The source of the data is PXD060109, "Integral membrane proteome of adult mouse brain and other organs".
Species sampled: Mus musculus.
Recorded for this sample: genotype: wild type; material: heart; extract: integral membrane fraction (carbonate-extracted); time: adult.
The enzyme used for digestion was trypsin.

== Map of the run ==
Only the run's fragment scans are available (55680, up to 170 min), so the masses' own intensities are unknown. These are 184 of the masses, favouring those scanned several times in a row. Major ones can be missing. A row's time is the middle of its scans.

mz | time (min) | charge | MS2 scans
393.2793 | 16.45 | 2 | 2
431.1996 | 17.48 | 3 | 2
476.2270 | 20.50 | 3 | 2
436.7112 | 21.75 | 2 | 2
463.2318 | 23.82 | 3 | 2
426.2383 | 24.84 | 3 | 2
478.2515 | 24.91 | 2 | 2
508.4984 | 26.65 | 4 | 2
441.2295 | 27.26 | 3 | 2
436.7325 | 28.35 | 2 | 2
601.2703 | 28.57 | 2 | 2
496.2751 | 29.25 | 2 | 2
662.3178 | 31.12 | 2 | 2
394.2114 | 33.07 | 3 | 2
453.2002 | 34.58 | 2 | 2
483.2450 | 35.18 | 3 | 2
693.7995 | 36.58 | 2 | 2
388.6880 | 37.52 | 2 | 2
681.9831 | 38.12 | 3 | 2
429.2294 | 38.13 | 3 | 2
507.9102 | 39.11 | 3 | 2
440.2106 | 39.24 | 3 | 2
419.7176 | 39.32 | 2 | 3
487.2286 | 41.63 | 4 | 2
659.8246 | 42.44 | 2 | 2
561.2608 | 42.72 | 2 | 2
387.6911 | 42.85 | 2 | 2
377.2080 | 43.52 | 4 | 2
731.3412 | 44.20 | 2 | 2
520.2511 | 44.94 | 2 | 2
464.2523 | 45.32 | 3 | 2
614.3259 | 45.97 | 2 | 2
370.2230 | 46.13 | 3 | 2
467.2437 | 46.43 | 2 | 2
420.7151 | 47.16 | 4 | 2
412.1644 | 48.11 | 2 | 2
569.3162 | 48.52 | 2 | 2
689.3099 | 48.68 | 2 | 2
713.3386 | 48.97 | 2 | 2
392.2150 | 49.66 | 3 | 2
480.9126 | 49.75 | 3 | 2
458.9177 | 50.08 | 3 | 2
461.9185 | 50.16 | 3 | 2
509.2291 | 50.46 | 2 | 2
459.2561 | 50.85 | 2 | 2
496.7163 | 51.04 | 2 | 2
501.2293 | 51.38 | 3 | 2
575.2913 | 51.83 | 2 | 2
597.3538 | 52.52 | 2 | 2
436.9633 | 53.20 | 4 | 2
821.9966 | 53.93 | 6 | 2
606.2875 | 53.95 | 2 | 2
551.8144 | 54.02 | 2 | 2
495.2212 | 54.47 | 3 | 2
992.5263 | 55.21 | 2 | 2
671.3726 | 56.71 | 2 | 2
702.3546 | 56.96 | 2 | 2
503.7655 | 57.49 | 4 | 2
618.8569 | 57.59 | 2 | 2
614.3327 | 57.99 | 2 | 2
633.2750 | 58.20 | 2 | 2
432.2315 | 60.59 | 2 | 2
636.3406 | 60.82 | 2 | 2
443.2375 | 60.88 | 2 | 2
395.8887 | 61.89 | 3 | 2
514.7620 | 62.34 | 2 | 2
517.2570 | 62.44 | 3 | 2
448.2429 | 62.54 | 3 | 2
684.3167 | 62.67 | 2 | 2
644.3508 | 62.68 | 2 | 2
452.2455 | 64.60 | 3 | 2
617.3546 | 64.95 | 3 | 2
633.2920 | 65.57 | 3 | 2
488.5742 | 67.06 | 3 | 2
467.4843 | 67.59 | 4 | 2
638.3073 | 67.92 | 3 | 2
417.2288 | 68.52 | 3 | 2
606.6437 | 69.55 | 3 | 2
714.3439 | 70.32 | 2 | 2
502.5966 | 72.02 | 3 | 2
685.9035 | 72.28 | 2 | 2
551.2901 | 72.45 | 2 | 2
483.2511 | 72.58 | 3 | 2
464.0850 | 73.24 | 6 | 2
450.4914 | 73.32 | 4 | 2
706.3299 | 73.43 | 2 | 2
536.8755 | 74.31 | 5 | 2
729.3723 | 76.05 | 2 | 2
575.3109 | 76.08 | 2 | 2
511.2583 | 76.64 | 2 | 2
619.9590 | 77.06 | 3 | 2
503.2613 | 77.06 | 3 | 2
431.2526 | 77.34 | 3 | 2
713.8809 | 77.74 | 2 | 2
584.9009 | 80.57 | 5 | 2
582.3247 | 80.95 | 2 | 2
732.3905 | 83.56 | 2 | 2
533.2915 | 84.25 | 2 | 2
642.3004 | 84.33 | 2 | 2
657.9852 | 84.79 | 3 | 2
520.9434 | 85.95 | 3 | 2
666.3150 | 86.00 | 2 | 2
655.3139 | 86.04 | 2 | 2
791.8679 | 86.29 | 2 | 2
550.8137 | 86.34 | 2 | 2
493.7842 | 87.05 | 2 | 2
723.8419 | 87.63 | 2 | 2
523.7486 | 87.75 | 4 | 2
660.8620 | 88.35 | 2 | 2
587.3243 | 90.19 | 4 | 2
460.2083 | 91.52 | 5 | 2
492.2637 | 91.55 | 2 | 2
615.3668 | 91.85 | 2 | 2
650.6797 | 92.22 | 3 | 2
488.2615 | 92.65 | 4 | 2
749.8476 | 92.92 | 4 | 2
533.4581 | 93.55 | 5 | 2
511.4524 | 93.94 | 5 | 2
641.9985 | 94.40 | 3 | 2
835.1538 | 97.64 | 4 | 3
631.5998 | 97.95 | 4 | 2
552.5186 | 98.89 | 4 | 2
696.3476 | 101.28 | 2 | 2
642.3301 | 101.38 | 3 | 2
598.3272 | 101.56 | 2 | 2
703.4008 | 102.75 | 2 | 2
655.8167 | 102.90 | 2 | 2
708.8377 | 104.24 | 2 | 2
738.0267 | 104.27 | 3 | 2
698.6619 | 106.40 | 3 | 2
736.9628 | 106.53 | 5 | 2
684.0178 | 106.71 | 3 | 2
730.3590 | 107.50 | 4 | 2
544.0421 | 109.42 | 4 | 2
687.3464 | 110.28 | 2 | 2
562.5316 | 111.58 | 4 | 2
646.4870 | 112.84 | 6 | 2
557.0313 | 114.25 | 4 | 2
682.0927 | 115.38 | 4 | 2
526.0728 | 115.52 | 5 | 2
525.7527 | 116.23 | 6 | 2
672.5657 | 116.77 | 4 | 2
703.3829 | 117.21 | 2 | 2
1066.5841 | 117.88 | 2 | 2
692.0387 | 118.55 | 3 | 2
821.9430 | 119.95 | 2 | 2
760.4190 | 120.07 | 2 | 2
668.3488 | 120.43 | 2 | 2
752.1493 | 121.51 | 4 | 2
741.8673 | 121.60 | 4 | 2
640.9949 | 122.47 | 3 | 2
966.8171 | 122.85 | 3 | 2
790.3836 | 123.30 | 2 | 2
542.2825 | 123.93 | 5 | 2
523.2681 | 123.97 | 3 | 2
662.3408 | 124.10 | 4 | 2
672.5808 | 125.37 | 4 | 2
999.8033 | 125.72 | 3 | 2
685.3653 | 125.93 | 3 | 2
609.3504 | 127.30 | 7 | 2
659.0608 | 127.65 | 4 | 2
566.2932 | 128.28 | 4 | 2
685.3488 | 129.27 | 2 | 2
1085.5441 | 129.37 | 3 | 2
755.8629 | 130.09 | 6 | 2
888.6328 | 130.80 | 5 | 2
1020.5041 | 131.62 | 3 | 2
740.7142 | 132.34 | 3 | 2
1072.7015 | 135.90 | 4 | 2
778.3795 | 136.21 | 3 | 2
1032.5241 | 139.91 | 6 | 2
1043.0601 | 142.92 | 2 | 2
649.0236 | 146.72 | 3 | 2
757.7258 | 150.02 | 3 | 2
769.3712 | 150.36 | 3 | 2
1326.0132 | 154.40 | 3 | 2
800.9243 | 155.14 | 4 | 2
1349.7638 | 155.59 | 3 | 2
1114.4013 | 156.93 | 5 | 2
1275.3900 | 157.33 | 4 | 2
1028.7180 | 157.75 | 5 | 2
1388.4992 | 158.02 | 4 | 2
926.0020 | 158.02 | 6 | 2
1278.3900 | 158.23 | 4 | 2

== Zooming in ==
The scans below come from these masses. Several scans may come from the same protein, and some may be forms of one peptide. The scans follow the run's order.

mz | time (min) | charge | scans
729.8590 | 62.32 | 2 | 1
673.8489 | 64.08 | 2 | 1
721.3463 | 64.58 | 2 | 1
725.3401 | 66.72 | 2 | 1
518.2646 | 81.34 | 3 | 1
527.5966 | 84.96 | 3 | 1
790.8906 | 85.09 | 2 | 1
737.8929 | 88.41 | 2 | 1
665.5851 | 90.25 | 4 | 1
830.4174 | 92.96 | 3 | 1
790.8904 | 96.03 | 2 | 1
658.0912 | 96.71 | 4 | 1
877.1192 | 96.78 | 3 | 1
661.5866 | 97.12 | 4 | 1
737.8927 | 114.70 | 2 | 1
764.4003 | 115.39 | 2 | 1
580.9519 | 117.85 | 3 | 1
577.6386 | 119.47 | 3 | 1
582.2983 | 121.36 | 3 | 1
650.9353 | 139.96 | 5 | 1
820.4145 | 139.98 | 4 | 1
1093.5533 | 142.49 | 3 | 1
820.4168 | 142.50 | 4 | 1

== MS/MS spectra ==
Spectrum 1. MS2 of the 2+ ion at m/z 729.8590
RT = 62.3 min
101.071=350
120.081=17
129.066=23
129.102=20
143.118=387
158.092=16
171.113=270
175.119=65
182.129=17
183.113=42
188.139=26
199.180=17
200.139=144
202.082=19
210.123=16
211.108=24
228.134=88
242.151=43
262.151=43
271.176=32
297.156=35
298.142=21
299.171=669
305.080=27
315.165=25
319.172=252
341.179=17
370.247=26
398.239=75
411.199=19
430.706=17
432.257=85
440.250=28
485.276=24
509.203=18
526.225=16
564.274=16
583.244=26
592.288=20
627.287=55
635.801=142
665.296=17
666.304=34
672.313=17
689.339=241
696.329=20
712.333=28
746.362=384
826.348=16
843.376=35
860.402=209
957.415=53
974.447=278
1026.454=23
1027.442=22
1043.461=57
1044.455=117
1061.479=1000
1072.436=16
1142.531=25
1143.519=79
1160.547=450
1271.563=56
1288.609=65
Assigned peaks: 101.071 [imm Q], 143.118 [a2], 158.092 [y1-NH3], 171.113 [b2], 175.119 [y1], 200.139 [int QV-CO], 202.082 [int SN], 228.134 [int QV], 242.151 [int IQ], 262.151 [y2], 271.176 [a3], 297.156 [int QVS-H2O], 299.171 [b3], 315.165 [int QVS], 319.172 [y3], 370.247 [a4], 398.239 [b4], 430.706 [y8++], 432.257 [y4], 485.276 [b5], 592.288 [y5], 635.801 [y12-H2O++], 672.313 [y6-NH3], 689.339 [y6], 696.329 [b7-NH3], 746.362 [y7], 843.376 [y8-NH3], 860.402 [y8], 957.415 [y9-NH3], 974.447 [y9], 1043.461 [y10-H2O], 1044.455 [y10-NH3], 1061.479 [y10], 1142.531 [y11-H2O], 1143.519 [y11-NH3], 1160.547 [y11], 1288.609 [y12]
Best match: GIQVSNNGPC[Carbamidomethyl]LGSR
Estimated confidence: firm
From: Long-chain-fatty-acid--CoA ligase 1 (Acsl1, P41216)

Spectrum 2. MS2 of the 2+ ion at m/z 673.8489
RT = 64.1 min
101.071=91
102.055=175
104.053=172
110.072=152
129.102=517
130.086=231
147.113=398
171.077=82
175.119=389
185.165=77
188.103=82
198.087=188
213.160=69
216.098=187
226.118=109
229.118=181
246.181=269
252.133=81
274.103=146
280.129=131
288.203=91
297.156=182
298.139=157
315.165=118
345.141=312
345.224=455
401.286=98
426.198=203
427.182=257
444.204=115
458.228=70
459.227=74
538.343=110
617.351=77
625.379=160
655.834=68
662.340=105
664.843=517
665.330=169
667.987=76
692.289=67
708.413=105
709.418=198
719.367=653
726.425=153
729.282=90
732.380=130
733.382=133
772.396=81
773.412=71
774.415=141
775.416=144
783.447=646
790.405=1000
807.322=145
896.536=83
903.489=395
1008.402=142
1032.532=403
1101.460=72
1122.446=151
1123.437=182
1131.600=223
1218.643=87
Assigned peaks: 101.071 [a1], 102.055 [imm E], 175.119 [y1], 188.103 [a2], 198.087 [b2-H2O], 216.098 [b2], 229.118 [int VE], 274.103 [int TDG], 288.203 [y2], 297.156 [b3-H2O], 298.139 [b3-NH3], 315.165 [b3], 345.224 [y3], 426.198 [b4-H2O], 427.182 [b4-NH3], 444.204 [b4], 662.340 [y6], 664.843 [parent-H2O++], 665.330 [parent-NH3++], 719.367 [y7], 772.396 [y8-H2O], 790.405 [y8], 903.489 [y9], 1032.532 [y10], 1131.600 [y11]
Best match: QSVEIAGTTDGIR
Estimated confidence: firm
From: Long-chain-fatty-acid--CoA ligase 1 (Acsl1, P41216)

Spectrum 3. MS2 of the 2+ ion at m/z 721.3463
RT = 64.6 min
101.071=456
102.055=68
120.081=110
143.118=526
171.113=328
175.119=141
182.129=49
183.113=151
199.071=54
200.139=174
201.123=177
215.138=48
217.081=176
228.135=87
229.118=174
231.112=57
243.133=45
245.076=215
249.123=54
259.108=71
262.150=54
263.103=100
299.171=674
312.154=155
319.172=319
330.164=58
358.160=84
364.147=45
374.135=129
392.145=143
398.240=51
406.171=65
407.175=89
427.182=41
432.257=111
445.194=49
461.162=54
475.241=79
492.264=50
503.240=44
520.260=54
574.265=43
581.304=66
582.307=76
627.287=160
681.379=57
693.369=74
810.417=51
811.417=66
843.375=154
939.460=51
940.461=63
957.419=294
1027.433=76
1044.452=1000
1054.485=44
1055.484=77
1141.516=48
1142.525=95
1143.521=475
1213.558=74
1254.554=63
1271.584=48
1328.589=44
Compared with scan 1, the neutral mass is about 17.03 Da lighter. The peaks in common include scan 1's b2, b3, b4, y1, y2, y3 and y4. Moved by the same mass: that scan's y8 to 843.375, y9 to 957.419, y10 to 1044.452, y11 to 1143.521, y12 to 1271.584.
Assigned peaks: 101.071 [imm Q], 143.118 [a2], 171.113 [b2], 175.119 [y1], 200.139 [int QV-CO], 228.135 [int QV], 262.150 [y2], 299.171 [b3], 319.172 [y3], 398.240 [b4], 432.257 [y4], 581.304 [b6-H2O], 627.287 [y12-H2O++], 843.375 [y8], 957.419 [y9], 1027.433 [y10-NH3], 1044.452 [y10], 1143.521 [y11], 1254.554 [y12-NH3], 1271.584 [y12]
Best match: GIQVSNN[Ammonia-loss]GPC[Carbamidomethyl]LGSR
Estimated confidence: fair
From: Long-chain-fatty-acid--CoA ligase 1 (Acsl1, P41216), if the peptide is right

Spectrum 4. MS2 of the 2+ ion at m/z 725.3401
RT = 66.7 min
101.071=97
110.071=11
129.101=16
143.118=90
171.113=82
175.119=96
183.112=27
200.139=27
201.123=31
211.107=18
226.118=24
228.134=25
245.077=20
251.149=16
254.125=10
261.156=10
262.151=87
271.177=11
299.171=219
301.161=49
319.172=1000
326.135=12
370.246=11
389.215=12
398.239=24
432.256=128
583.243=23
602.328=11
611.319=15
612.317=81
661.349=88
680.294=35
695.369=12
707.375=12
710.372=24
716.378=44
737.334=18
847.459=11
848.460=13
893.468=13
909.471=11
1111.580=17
Compared with scan 1, the neutral mass is about 9.04 Da lighter. Recurring here: that scan's b2, b3, b4, y1, y2, y3 and y4.
Assigned peaks: 101.071 [imm Q], 143.118 [a2], 171.113 [b2], 175.119 [y1], 200.139 [int QV-CO], 228.134 [int QV], 262.151 [y2], 271.177 [a3], 299.171 [b3], 301.161 [y3-H2O], 319.172 [y3], 370.246 [a4], 398.239 [b4], 432.256 [y4]
Best match: GIQVSNNGPC[Trioxidation]LGSR
Estimated confidence: good
From: Long-chain-fatty-acid--CoA ligase 1 (Acsl1, P41216)

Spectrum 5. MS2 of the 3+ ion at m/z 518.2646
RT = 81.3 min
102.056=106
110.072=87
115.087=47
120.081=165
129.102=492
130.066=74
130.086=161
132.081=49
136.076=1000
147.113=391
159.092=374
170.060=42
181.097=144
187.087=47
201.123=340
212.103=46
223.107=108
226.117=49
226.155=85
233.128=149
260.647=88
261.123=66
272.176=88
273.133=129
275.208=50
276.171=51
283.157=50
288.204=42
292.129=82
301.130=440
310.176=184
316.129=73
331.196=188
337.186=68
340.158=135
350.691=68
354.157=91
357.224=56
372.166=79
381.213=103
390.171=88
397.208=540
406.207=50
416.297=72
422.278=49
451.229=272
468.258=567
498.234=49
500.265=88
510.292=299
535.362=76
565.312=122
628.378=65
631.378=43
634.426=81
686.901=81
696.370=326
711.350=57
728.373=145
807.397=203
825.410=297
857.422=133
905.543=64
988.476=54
Assigned peaks: 102.056 [imm E], 129.102 [y1-H2O], 130.086 [y1-NH3], 136.076 [imm Y], 147.113 [y1], 159.092 [imm W], 201.123 [int IS], 212.103 [int PN], 226.117 [b4-NH3++], 226.155 [b2], 233.128 [int PY-CO], 261.123 [int PY], 283.157 [b5++], 310.176 [y2], 316.129 [int EW], 397.208 [y3], 451.229 [b4-NH3], 468.258 [b4], 510.292 [y4], 565.312 [b5], 696.370 [y5], 711.350 [b6-NH3], 728.373 [b6], 807.397 [y6-H2O], 825.410 [y6], 857.422 [b7], 988.476 [y7]
Best match: KPNQPYEWISYK
Estimated confidence: firm
From: Long-chain-fatty-acid--CoA ligase 1 (Acsl1, P41216)
Probable co-eluting peptide: YQLDKDGVVLFKK (3+, m/z 518.30): 275.208 [y2], 292.129 [b2], 422.278 [y3], 535.362 [y4], 634.426 [y5], 905.543 [y8]

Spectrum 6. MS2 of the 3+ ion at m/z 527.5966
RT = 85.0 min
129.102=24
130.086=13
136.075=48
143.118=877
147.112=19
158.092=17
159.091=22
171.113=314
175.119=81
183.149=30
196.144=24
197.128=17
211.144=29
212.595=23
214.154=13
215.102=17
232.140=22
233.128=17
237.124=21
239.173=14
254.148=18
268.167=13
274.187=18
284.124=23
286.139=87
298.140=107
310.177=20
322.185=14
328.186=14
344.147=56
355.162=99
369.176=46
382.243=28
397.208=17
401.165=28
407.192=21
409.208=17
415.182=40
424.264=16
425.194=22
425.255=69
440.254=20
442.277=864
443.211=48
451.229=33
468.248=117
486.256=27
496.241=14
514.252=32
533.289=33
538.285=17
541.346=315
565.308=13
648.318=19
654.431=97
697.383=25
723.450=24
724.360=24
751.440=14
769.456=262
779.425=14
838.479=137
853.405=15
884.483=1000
Assigned peaks: 129.102 [y1-H2O], 130.086 [y1-NH3], 136.075 [imm Y], 147.112 [y1], 159.091 [imm W], 310.177 [y2], 322.185 [b3-H2O], 407.192 [y3-H2O], 451.229 [b4-NH3], 538.285 [y4], 565.308 [b5], 724.360 [y5], 853.405 [y6]
Best match: KPNQPYEWIS[Formyl]YK
Estimated confidence: tentative
From: Long-chain-fatty-acid--CoA ligase 1 (Acsl1, P41216), if the peptide is right

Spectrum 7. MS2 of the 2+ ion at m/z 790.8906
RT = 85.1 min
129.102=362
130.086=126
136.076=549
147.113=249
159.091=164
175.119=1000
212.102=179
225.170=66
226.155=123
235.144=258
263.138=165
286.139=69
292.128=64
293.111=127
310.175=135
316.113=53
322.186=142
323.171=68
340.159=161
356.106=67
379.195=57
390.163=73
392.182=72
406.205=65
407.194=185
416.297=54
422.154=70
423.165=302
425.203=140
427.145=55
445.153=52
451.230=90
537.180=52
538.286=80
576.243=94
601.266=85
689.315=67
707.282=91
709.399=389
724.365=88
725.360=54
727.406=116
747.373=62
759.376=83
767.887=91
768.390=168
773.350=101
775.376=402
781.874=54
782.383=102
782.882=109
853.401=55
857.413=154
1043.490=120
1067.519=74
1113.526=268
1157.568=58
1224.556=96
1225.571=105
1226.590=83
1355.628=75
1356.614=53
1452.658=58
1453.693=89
Against scan 5, this peptide measures about 27.99 Da heavier. The peaks in common include scan 5's b2, b7, y1 and y2. Moved by the same mass: scan 5's y3 to 425.203, y4 to 538.286, y5 to 724.365, y6 to 853.401.
Assigned peaks: 129.102 [y1-H2O], 130.086 [y1-NH3], 136.076 [imm Y], 147.113 [y1], 159.091 [imm W], 226.155 [b2], 310.175 [y2], 322.186 [b3-H2O], 323.171 [b3-NH3], 340.159 [int PNQ], 390.163 [int PYE], 392.182 [int IS[Formyl]Y], 407.194 [y3-H2O], 425.203 [y3], 451.230 [b4-NH3], 538.286 [y4], 576.243 [int PYEW], 724.365 [y5], 782.383 [parent-NH3++], 782.882 [parent-NH3++ 13C], 853.401 [y6], 857.413 [b7], 1043.490 [b8], 1113.526 [y8], 1224.556 [y9-NH3], 1355.628 [y10]
Best match: KPNQPYEWIS[Formyl]YK
Estimated confidence: good
From: Long-chain-fatty-acid--CoA ligase 1 (Acsl1, P41216)

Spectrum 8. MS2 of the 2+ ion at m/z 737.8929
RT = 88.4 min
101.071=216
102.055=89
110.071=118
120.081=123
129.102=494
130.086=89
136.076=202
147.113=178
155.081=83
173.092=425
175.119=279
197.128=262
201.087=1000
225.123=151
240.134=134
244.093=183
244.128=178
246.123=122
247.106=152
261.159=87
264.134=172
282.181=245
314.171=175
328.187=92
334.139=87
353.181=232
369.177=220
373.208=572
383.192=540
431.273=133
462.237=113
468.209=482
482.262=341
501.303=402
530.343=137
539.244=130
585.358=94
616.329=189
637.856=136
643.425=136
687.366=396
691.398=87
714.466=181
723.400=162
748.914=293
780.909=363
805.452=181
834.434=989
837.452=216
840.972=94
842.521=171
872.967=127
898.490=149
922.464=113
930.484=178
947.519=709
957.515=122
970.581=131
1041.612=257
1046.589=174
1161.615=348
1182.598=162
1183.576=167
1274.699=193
Assigned peaks: 102.055 [imm E], 120.081 [imm F], 129.102 [y1-H2O], 130.086 [y1-NH3], 147.113 [y1], 173.092 [a2], 201.087 [b2], 244.128 [int DK], 261.159 [int IF], 314.171 [b3], 328.187 [int LS[Formyl]V], 334.139 [int FAD], 373.208 [y3], 462.237 [int FADK], 501.303 [y4], 616.329 [y5], 637.856 [y11++], 687.366 [y6], 834.434 [y7], 947.519 [y8], 1046.589 [y9], 1161.615 [y10], 1182.598 [b11-NH3], 1274.699 [y11]
Best match: AELS[Formyl]VIFADKPEK
Estimated confidence: good
From: Long-chain-fatty-acid--CoA ligase 1 (Acsl1, P41216)

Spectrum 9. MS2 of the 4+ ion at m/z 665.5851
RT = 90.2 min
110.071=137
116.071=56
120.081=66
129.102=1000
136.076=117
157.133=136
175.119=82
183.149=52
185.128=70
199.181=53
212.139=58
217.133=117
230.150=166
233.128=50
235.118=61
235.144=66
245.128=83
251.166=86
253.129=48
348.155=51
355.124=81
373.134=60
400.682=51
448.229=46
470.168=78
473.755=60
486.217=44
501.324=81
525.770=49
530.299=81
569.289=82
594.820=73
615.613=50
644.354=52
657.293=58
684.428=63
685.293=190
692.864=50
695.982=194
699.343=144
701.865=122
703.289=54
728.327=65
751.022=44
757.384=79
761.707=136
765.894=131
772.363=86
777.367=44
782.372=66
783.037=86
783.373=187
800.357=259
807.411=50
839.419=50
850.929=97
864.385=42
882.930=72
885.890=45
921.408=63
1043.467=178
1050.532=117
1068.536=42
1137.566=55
Assigned peaks: 157.133 [a2], 175.119 [y1], 185.128 [b2], 251.166 [y4++], 470.168 [int PPC[Carbamidomethyl]D], 473.755 [y9++], 501.324 [y4], 530.299 [y10++], 594.820 [y11++], 644.354 [y12++], 692.864 [y13-H2O++], 701.865 [y13++], 757.384 [y14-NH3++], 765.894 [y14++], 783.037 [y21+++], 783.373 [y21+++ 13C], 807.411 [y15-CH4SO++], 839.419 [y15++], 850.929 [y16-CH4SO++], 882.930 [y16++]
Best match: ALKPPC[Carbamidomethyl]DLSM[Oxidation]QS[Formyl]VEIAGTTDGIRR
Estimated confidence: good
From: Long-chain-fatty-acid--CoA ligase 1 (Acsl1, P41216)

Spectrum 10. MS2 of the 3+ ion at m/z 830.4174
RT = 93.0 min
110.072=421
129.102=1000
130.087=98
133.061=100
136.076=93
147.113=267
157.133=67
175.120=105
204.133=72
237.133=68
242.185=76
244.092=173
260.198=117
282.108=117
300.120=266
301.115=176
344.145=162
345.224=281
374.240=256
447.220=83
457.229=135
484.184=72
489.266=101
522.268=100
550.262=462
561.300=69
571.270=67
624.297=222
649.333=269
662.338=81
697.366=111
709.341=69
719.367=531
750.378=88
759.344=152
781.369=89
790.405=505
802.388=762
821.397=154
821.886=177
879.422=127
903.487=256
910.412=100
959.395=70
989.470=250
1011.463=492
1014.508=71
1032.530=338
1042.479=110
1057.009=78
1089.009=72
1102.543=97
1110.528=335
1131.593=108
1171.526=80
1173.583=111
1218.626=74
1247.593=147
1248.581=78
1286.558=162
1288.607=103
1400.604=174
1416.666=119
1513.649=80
Assigned peaks: -
Best match: none found

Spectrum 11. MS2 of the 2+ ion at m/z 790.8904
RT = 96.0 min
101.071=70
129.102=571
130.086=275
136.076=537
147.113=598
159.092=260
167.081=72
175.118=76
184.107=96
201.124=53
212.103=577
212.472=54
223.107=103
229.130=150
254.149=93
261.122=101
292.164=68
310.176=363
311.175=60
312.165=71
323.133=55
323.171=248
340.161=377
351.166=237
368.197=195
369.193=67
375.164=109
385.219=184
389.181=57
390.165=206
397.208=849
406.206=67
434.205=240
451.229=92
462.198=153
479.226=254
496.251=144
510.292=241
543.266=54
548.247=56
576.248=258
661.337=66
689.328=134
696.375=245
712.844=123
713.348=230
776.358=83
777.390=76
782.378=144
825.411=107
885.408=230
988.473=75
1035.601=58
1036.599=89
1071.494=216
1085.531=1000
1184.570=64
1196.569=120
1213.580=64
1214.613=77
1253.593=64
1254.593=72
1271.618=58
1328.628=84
Compared with scan 5, the neutral mass is about 27.99 Da heavier. Shared peaks include that scan's y1, y2, y3, y4, y5, y6 and y7. Shifted by that mass: scan 5's b2 to 254.149, b4 to 496.251, b7 to 885.408.
Assigned peaks: 101.071 [imm Q], 129.102 [a1], 130.086 [y1-NH3], 136.076 [imm Y], 147.113 [y1], 159.092 [imm W], 184.107 [int PN-CO], 201.124 [int IS], 212.103 [int PN], 254.149 [b2], 261.122 [int PY], 292.164 [y2-H2O], 310.176 [y2], 340.161 [int PNQ], 351.166 [b3-NH3], 368.197 [b3], 389.181 [int QPY], 390.165 [int PYE], 397.208 [y3], 434.205 [b7-H2O++], 479.226 [b4-NH3], 496.251 [b4], 510.292 [y4], 543.266 [y8++], 576.248 [int PYEW], 689.328 [int PYEWI], 696.375 [y5], 712.844 [y11++], 776.358 [int PYEWIS], 782.378 [parent-NH3++], 825.411 [y6], 885.408 [b7], 988.473 [y7], 1071.494 [b8], 1085.531 [y8], 1184.570 [b9], 1196.569 [y9-NH3], 1213.580 [y9], 1253.593 [b10-H2O], 1254.593 [b10-NH3], 1271.618 [b10]
Best match: [Formyl]-KPNQPYEWISYK
Estimated confidence: fair
From: Long-chain-fatty-acid--CoA ligase 1 (Acsl1, P41216), if the peptide is right

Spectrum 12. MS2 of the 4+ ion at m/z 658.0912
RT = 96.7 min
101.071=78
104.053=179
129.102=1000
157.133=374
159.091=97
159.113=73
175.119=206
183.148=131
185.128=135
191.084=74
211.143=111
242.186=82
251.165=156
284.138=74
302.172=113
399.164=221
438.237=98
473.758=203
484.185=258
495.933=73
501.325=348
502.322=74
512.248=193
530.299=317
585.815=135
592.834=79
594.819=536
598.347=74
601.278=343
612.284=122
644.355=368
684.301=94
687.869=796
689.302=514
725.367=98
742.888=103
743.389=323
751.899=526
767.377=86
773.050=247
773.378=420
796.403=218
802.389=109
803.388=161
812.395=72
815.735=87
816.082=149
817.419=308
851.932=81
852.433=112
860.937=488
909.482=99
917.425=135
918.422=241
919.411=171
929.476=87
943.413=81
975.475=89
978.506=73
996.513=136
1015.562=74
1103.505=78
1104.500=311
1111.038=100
Assigned peaks: -
Best match: no reliable match

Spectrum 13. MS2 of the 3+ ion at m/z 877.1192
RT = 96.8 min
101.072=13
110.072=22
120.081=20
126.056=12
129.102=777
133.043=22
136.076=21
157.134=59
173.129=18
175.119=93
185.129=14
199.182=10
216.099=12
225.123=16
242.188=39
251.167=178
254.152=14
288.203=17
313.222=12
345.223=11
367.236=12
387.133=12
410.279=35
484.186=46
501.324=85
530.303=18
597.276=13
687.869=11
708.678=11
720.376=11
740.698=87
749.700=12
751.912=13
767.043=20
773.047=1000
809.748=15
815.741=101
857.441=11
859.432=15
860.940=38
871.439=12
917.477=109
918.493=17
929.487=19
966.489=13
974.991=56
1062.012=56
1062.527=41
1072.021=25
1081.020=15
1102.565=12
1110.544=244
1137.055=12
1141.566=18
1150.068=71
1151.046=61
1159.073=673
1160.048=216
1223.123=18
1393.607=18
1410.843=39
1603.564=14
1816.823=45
Compared with scan 9, the neutral mass is about 29.98 Da lighter. The peaks in common include scan 9's b2, y1, y4, y4++ and y10++. Moved by the same mass, divided by the ion's charge: that scan's y21+++ to 773.047.
Assigned peaks: 101.072 [imm Q], 157.134 [a2], 175.119 [y1], 185.129 [b2], 251.167 [y4++], 313.222 [b3], 387.133 [int PC[Propionamide]D], 410.279 [b4], 484.186 [int PPC[Propionamide]D], 501.324 [y4], 530.303 [y10++], 687.869 [y13++], 751.912 [y14++], 773.047 [y21+++], 815.741 [y22+++], 860.940 [y16++], 871.439 [parent-NH3+++], 917.477 [y17++], 929.487 [y9-NH3], 966.489 [y18-NH3++], 974.991 [y18++], 1062.012 [y19++], 1110.544 [y20++], 1141.566 [b22-NH3++], 1150.068 [b22++], 1159.073 [y21++], 1223.123 [y22++]
Best match: ALKPPC[Propionamide]DLSMQSVEIAGTTDGIRR
Estimated confidence: good
From: Long-chain-fatty-acid--CoA ligase 1 (Acsl1, P41216)

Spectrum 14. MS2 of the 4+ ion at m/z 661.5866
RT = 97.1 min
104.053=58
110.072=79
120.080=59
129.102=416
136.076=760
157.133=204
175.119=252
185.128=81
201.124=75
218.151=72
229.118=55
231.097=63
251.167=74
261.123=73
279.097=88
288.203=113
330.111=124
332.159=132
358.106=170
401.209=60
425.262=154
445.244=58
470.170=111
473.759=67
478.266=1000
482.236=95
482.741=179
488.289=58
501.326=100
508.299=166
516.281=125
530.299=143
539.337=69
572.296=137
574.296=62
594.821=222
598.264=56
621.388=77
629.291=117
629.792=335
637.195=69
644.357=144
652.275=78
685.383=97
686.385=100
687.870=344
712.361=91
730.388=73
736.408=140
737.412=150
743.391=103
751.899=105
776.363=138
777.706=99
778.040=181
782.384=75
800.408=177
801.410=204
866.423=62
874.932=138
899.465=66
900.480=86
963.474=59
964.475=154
Against scan 9, this peptide measures about 15.99 Da lighter. Recurring here: scan 9's b2, y1, y4, y4++, y9++, y10++, y11++ and y12++. Shifted by that mass, divided by the ion's charge: that scan's y16++ to 874.932, y21+++ to 777.706.
Assigned peaks: 104.053 [imm M], 157.133 [a2], 175.119 [y1], 185.128 [b2], 251.167 [y4++], 470.170 [int PPC[Carbamidomethyl]D], 473.759 [y9++], 501.326 [y4], 530.299 [y10++], 594.821 [y11++], 644.357 [y12++], 687.870 [y13++], 743.391 [y14-NH3++], 751.899 [y14++], 777.706 [y21+++], 778.040 [y21+++ 13C], 782.384 [b7], 866.423 [y16-NH3++], 874.932 [y16++]
Best match: ALKPPC[Carbamidomethyl]DLS[Formyl]MQSVEIAGTTDGIRR
Estimated confidence: good
From: Long-chain-fatty-acid--CoA ligase 1 (Acsl1, P41216)

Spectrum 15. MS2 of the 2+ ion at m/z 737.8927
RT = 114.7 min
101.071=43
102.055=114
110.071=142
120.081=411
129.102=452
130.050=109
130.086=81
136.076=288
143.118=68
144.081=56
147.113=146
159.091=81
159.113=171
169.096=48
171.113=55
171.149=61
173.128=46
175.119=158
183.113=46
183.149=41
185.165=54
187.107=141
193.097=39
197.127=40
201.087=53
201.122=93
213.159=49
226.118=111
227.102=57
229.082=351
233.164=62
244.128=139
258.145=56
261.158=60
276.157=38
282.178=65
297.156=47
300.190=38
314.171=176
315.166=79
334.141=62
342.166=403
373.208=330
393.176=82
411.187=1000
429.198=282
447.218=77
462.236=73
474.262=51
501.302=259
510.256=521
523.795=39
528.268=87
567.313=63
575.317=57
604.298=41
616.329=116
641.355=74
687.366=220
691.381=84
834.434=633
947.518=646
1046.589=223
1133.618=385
Same precursor as scan 8, but 26 min later. A modification may sit on another residue here, which would move the fragments between the two sites. The peaks in common include that scan's y1, y3, y4, y5, y6, y7, y8 and y9.
Assigned peaks: 102.055 [imm E], 120.081 [imm F], 129.102 [y1-H2O], 130.086 [y1-NH3], 147.113 [y1], 159.113 [int SV-CO], 169.096 [int SV-H2O], 173.128 [int LS-CO], 183.113 [int LS-H2O], 185.165 [int VI-CO], 187.107 [int SV], 201.087 [a2], 201.122 [int LS], 213.159 [int VI], 227.102 [int PE], 229.082 [b2], 233.164 [int IF-CO], 244.128 [int DK], 258.145 [y2-H2O], 261.158 [int IF], 276.157 [y2], 282.178 [int LSV-H2O], 300.190 [int LSV], 314.171 [a3], 315.166 [int ADK], 334.141 [int FAD], 342.166 [b3], 373.208 [y3], 411.187 [b4-H2O], 429.198 [b4], 462.236 [int FADK], 474.262 [y8++], 501.302 [y4], 510.256 [b5-H2O], 523.795 [y9++], 528.268 [b5], 567.313 [y10++], 616.329 [y5], 641.355 [b6], 687.366 [y6], 834.434 [y7], 947.518 [y8], 1046.589 [y9], 1133.618 [y10]
Best match: [Formyl]-AELSVIFADKPEK
Estimated confidence: good
From: Long-chain-fatty-acid--CoA ligase 1 (Acsl1, P41216)

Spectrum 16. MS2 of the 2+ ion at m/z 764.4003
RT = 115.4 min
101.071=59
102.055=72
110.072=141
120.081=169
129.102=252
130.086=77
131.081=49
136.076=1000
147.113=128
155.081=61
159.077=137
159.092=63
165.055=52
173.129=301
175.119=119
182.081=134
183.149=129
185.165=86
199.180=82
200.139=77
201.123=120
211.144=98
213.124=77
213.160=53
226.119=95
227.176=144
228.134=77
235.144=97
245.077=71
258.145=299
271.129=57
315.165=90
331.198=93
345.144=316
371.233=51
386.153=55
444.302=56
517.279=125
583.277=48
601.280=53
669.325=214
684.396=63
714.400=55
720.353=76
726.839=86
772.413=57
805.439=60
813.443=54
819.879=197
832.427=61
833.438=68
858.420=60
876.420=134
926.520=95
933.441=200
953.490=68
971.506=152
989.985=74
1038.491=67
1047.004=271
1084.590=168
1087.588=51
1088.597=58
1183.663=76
Assigned peaks: 102.055 [imm E], 131.081 [a2], 136.076 [imm Y], 159.077 [b2], 182.081 [y1], 258.145 [b3], 345.144 [y2], 371.233 [b4], 858.420 [b8], 953.490 [b9-H2O], 971.506 [b9], 1084.590 [b10], 1183.663 [b11]
Best match: SAVLEDDKLLVYY
Estimated confidence: firm
From: Long-chain-fatty-acid--CoA ligase 1 (Acsl1, P41216)

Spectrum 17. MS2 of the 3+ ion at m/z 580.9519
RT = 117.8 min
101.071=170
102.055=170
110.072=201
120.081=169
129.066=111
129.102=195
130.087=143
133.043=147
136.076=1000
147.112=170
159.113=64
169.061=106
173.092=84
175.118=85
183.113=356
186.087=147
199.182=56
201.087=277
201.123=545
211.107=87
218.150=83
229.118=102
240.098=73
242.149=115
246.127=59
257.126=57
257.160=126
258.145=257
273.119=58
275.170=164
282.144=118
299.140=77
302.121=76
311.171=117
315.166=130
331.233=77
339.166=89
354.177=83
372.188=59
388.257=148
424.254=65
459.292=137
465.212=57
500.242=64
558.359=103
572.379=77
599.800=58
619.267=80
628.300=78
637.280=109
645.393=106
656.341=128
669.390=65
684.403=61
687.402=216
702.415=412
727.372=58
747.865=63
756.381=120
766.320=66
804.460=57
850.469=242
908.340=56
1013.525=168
Assigned peaks: 101.071 [imm Q], 102.055 [a1], 129.102 [y1-H2O], 130.087 [y1-NH3], 133.043 [imm C(cam)], 147.112 [y1], 201.123 [a2], 211.107 [b2-H2O], 229.118 [b2], 257.160 [y2-H2O], 258.145 [y2-NH3], 275.170 [y2], 282.144 [b3-H2O], 315.166 [int IGSG], 388.257 [y3], 558.359 [y5], 645.393 [y6], 684.403 [y7-H2O], 702.415 [y7], 747.865 [y14-H2O++], 766.320 [b7], 908.340 [b8-H2O]
Best match: EVAELAEC[Carbamidomethyl]IGSGLIQK + an aluminium ion in place of three protons (+23.958 Da) (site open)
Estimated confidence: good
From: Long-chain-fatty-acid--CoA ligase 1 (Acsl1, P41216)

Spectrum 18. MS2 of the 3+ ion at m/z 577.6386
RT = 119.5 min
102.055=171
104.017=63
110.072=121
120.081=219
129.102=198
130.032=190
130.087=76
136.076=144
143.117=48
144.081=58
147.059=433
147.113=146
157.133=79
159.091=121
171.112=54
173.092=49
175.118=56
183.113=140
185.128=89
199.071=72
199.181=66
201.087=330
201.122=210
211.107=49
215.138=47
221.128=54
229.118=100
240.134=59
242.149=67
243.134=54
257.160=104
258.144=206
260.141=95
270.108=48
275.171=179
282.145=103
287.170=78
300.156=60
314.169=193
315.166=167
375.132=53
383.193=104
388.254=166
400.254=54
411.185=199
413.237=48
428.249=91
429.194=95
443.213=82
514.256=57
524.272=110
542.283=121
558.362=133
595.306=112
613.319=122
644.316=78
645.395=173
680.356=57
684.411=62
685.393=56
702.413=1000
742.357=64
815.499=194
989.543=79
Relative to scan 17, the neutral mass is about 9.94 Da lighter. Shared peaks include that scan's b2, y1, y2, y3, y5, y6 and y7.
Assigned peaks: 102.055 [a1], 129.102 [y1-H2O], 130.087 [y1-NH3], 143.117 [int VA-CO], 147.113 [y1], 157.133 [int LA-CO], 171.112 [int VA], 173.092 [int AE-CO], 185.128 [int LA], 201.087 [int AE], 201.122 [a2], 211.107 [b2-H2O], 215.138 [int EL-CO], 229.118 [b2], 242.149 [int IQ], 243.134 [int EL], 257.160 [y2-H2O], 258.144 [y2-NH3], 275.171 [y2], 282.145 [b3-H2O], 300.156 [b3], 314.169 [int AEL], 315.166 [int IGSG], 375.132 [int AEC[Propionamide]], 388.254 [y3], 411.185 [b4-H2O], 413.237 [int VAEL], 429.194 [b4], 443.213 [int ELAE], 524.272 [b5-H2O], 542.283 [b5], 558.362 [y5], 595.306 [y11++], 613.319 [b6], 645.395 [y6], 684.411 [y7-H2O], 685.393 [y7-NH3], 702.413 [y7], 742.357 [b7], 815.499 [y8], 989.543 [y9]
Best match: EVAELAEC[Propionamide]IGSGLIQK
Estimated confidence: good
From: Long-chain-fatty-acid--CoA ligase 1 (Acsl1, P41216)

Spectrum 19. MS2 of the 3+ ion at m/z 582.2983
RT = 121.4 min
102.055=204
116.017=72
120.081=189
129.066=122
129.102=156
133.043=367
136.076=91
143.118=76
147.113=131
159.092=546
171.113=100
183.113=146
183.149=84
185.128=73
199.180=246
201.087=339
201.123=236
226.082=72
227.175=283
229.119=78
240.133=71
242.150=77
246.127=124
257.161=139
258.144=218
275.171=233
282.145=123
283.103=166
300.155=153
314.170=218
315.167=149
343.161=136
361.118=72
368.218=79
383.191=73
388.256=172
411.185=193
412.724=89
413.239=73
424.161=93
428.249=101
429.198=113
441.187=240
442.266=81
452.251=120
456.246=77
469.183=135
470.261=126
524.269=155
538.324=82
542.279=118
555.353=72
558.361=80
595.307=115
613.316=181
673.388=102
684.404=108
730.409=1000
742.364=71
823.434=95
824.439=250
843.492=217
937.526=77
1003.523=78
Compared with scan 17, the neutral mass is about 4.04 Da heavier. Shared peaks include scan 17's b2, y1, y2, y3 and y5.
Assigned peaks: 102.055 [a1], 129.102 [y1-H2O], 133.043 [imm C(cam)], 143.118 [int VA-CO], 147.113 [y1], 171.113 [int VA], 185.128 [int LA], 199.180 [int LI-CO], 201.087 [int AE], 201.123 [a2], 227.175 [int LI], 229.119 [b2], 242.150 [int IQ], 257.161 [y2-H2O], 258.144 [y2-NH3], 275.171 [y2], 282.145 [b3-H2O], 300.155 [b3], 314.170 [int AEL], 343.161 [int IGS[Formyl]G], 361.118 [int AEC[Carbamidomethyl]], 388.256 [y3], 411.185 [b4-H2O], 413.239 [int VAEL], 429.198 [b4], 524.269 [b5-H2O], 542.279 [b5], 558.361 [y5], 595.307 [b6-H2O], 613.316 [b6], 673.388 [y6], 730.409 [y7], 742.364 [b7], 843.492 [y8], 1003.523 [y9]
Best match: EVAELAEC[Carbamidomethyl]IGS[Formyl]GLIQK
Estimated confidence: good
From: Long-chain-fatty-acid--CoA ligase 1 (Acsl1, P41216)

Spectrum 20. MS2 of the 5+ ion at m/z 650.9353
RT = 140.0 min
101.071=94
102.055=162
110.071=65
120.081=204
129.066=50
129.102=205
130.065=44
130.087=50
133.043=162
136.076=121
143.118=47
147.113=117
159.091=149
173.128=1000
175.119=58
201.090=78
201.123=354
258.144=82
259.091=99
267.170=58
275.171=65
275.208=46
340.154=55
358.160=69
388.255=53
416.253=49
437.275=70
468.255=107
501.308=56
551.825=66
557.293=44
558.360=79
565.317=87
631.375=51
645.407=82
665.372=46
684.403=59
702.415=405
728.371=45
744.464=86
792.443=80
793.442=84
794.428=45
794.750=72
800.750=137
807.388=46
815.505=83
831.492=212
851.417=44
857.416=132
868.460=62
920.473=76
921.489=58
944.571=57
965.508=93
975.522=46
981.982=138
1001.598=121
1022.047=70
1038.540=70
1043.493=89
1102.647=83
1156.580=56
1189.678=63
Compared with scan 5, the neutral mass is about 1697.87 Da heavier. Recurring here: scan 5's b4, b6, b7 and y1.
Assigned peaks: 101.071 [imm Q], 102.055 [imm E], 129.102 [y1-H2O], 130.087 [y1-NH3], 133.043 [imm C(cam)], 136.076 [imm Y], 147.113 [y1], 159.091 [imm W], 258.144 [y2-NH3], 275.171 [y2], 388.255 [y3], 468.255 [b4], 558.360 [y5], 684.403 [y7-H2O], 702.415 [y7], 728.371 [b6], 794.428 [y15++], 815.505 [y8], 857.416 [b7], 975.522 [y9], 981.982 [b16++], 1043.493 [b8], 1156.580 [b9]
Best match: KPNQPYEWISYKEVAELAEC[Carbamidomethyl]IGSGLIQK
Estimated confidence: firm
From: Long-chain-fatty-acid--CoA ligase 1 (Acsl1, P41216)

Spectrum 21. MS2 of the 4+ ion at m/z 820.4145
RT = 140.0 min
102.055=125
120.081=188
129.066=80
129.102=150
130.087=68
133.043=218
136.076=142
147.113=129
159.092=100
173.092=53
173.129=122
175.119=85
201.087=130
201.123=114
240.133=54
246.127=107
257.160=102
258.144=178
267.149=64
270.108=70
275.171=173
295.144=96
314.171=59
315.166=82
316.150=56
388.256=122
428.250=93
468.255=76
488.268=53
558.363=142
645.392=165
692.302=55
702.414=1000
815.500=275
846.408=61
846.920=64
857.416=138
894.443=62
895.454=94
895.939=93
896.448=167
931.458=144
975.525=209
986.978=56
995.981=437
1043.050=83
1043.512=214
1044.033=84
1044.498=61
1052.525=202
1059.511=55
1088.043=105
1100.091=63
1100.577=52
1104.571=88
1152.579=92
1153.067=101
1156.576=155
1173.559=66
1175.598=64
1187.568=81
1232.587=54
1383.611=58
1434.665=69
Compared with scan 20, the neutral mass is about 27.99 Da heavier. Shared peaks include scan 20's b9, y1, y2, y3, y5, y7, y8 and y9. Moved by the same mass, divided by the ion's charge: that scan's b16++ to 995.981.
Assigned peaks: 102.055 [imm E], 129.102 [y1-H2O], 130.087 [y1-NH3], 133.043 [imm C(cam)], 136.076 [imm Y], 147.113 [y1], 159.092 [imm W], 173.092 [int AE-CO], 201.087 [int AE], 257.160 [y2-H2O], 258.144 [y2-NH3], 275.171 [y2], 314.171 [int AEL], 315.166 [int IGSG], 388.256 [y3], 428.250 [int KEVA], 468.255 [b4], 488.268 [y9++], 558.363 [y5], 645.392 [y6], 702.414 [y7], 815.500 [y8], 846.408 [b13++], 857.416 [b7], 895.939 [b14++], 896.448 [b14++ 13C], 931.458 [b15++], 975.525 [y9], 986.978 [b16-H2O++], 995.981 [b16++], 1052.525 [b17++], 1088.043 [b18++], 1104.571 [y10], 1156.576 [b9], 1175.598 [y11], 1232.587 [b20++], 1434.665 [b11]
Best match: KPNQPYEWIS[Formyl]YKEVAELAEC[Carbamidomethyl]IGSGLIQK
Estimated confidence: good
From: Long-chain-fatty-acid--CoA ligase 1 (Acsl1, P41216)

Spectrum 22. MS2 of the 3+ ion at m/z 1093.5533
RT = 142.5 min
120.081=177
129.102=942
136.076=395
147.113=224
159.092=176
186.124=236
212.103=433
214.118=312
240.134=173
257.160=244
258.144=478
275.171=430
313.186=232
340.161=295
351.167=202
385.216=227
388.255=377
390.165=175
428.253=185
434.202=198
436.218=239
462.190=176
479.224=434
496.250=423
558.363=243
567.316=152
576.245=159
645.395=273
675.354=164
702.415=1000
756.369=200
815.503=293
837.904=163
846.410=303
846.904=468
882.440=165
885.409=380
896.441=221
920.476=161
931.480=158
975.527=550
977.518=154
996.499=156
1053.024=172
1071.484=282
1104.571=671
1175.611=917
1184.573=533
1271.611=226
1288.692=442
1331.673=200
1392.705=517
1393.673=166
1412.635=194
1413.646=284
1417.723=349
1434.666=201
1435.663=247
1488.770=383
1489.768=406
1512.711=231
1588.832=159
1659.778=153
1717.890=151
The same neutral mass as scan 21, in a different charge state, but 3 min later. A modification may sit on another residue here, which would move the fragments between the two sites. The peaks in common include that scan's y3, y5, y6, y7, y8, y9, y10 and y11.
Assigned peaks: 129.102 [a1], 136.076 [imm Y], 147.113 [y1], 159.092 [imm W], 212.103 [int PN], 257.160 [y2-H2O], 258.144 [y2-NH3], 275.171 [y2], 340.161 [int PNQ], 351.167 [b3-NH3], 388.255 [y3], 390.165 [int PYE], 428.253 [int KEVA], 434.202 [b7-H2O++], 479.224 [b4-NH3], 496.250 [b4], 558.363 [y5], 576.245 [int PYEW], 645.395 [y6], 702.415 [y7], 756.369 [b6], 815.503 [y8], 846.410 [b13++], 846.904 [b13++ 13C], 885.409 [b7], 975.527 [y9], 1071.484 [b8], 1104.571 [y10], 1175.611 [y11], 1184.573 [b9], 1271.611 [b10], 1288.692 [y12], 1417.723 [y13], 1434.666 [b11], 1435.663 [b11 13C], 1488.770 [y14], 1489.768 [y14 13C]
Best match: [Formyl]-KPNQPYEWISYKEVAELAEC[Carbamidomethyl]IGSGLIQK
Estimated confidence: fair
From: Long-chain-fatty-acid--CoA ligase 1 (Acsl1, P41216), if the peptide is right

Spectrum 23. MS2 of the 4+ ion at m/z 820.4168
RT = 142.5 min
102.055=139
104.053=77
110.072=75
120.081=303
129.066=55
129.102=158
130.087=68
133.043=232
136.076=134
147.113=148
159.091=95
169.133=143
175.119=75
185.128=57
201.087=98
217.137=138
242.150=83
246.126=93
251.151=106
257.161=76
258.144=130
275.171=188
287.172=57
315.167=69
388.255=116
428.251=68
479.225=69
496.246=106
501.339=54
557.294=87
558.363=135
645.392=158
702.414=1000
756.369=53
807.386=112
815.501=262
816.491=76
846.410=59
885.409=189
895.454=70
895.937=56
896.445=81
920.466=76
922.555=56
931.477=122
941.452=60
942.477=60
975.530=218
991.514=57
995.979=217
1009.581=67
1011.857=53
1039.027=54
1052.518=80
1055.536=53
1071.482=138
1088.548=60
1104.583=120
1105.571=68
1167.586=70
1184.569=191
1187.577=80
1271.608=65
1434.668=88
The same precursor as scan 21, but 3 min later. A modification may sit on another residue here, which would move the fragments between the two sites. Shared peaks include that scan's y2, y3, y5, y6, y7, y8, y9 and y10.
Assigned peaks: 102.055 [imm E], 129.102 [a1], 130.087 [y1-NH3], 133.043 [imm C(cam)], 136.076 [imm Y], 147.113 [y1], 159.091 [imm W], 185.128 [int LA], 201.087 [int AE], 242.150 [int IQ], 257.161 [y2-H2O], 258.144 [y2-NH3], 275.171 [y2], 315.167 [int IGSG], 388.255 [y3], 428.251 [int KEVA], 479.225 [b4-NH3], 496.246 [b4], 501.339 [y4], 558.363 [y5], 645.392 [y6], 702.414 [y7], 756.369 [b6], 815.501 [y8], 846.410 [b13++], 885.409 [b7], 895.937 [b14++], 896.445 [b14++ 13C], 975.530 [y9], 995.979 [b16++], 1039.027 [y19-H2O++], 1052.518 [b17++], 1071.482 [b8], 1104.583 [y10], 1184.569 [b9], 1271.608 [b10], 1434.668 [b11]
Best match: [Formyl]-KPNQPYEWISYKEVAELAEC[Carbamidomethyl]IGSGLIQK
Estimated confidence: tentative
From: Long-chain-fatty-acid--CoA ligase 1 (Acsl1, P41216), if the peptide is right

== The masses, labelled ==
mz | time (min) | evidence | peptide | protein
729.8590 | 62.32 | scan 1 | GIQVSNNGPC[Carbamidomethyl]LGSR | Acsl1
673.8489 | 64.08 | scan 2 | QSVEIAGTTDGIR | Acsl1
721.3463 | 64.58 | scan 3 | GIQVSNN[Ammonia-loss]GPC[Carbamidomethyl]LGSR (uncertain) | Acsl1, if the peptide is right
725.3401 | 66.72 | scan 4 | GIQVSNNGPC[Trioxidation]LGSR | Acsl1
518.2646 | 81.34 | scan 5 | KPNQPYEWISYK | Acsl1
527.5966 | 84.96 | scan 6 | KPNQPYEWIS[Formyl]YK (only a guess) | Acsl1, if the peptide is right
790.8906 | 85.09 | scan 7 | KPNQPYEWIS[Formyl]YK | Acsl1
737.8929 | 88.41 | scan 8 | AELS[Formyl]VIFADKPEK | Acsl1
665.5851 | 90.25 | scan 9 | ALKPPC[Carbamidomethyl]DLSM[Oxidation]QS[Formyl]VEIAGTTDGIRR | Acsl1
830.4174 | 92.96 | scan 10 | unassigned | -
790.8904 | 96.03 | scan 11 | [Formyl]-KPNQPYEWISYK (uncertain) | Acsl1, if the peptide is right
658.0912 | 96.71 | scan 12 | unassigned | -
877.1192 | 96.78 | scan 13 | ALKPPC[Propionamide]DLSMQSVEIAGTTDGIRR | Acsl1
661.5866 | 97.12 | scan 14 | ALKPPC[Carbamidomethyl]DLS[Formyl]MQSVEIAGTTDGIRR | Acsl1
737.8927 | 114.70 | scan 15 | [Formyl]-AELSVIFADKPEK | Acsl1
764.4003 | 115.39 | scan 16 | SAVLEDDKLLVYY | Acsl1
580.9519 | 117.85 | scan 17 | EVAELAEC[Carbamidomethyl]IGSGLIQK plus an aluminium ion in place of three protons (+23.958 Da), site not determined | Acsl1
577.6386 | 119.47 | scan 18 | EVAELAEC[Propionamide]IGSGLIQK | Acsl1
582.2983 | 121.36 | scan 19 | EVAELAEC[Carbamidomethyl]IGS[Formyl]GLIQK | Acsl1
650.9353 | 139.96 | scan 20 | KPNQPYEWISYKEVAELAEC[Carbamidomethyl]IGSGLIQK | Acsl1
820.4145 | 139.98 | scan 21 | KPNQPYEWIS[Formyl]YKEVAELAEC[Carbamidomethyl]IGSGLIQK | Acsl1
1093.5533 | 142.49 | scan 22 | [Formyl]-KPNQPYEWISYKEVAELAEC[Carbamidomethyl]IGSGLIQK (uncertain) | Acsl1, if the peptide is right
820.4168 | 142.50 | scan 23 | [Formyl]-KPNQPYEWISYKEVAELAEC[Carbamidomethyl]IGSGLIQK (uncertain) | Acsl1, if the peptide is right

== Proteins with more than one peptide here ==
- Scans 1, 2, 4, 5, 7, 8, 9, 13, 14, 15, 16, 17, 18, 19, 20 and 21: 8 peptides of Long-chain-fatty-acid--CoA ligase 1 (Acsl1, P41216). These scans cover residues 50-86, 100-141 and 194-206 of its 699 residues. Scans 3, 6, 11, 22 and 23 may belong here too.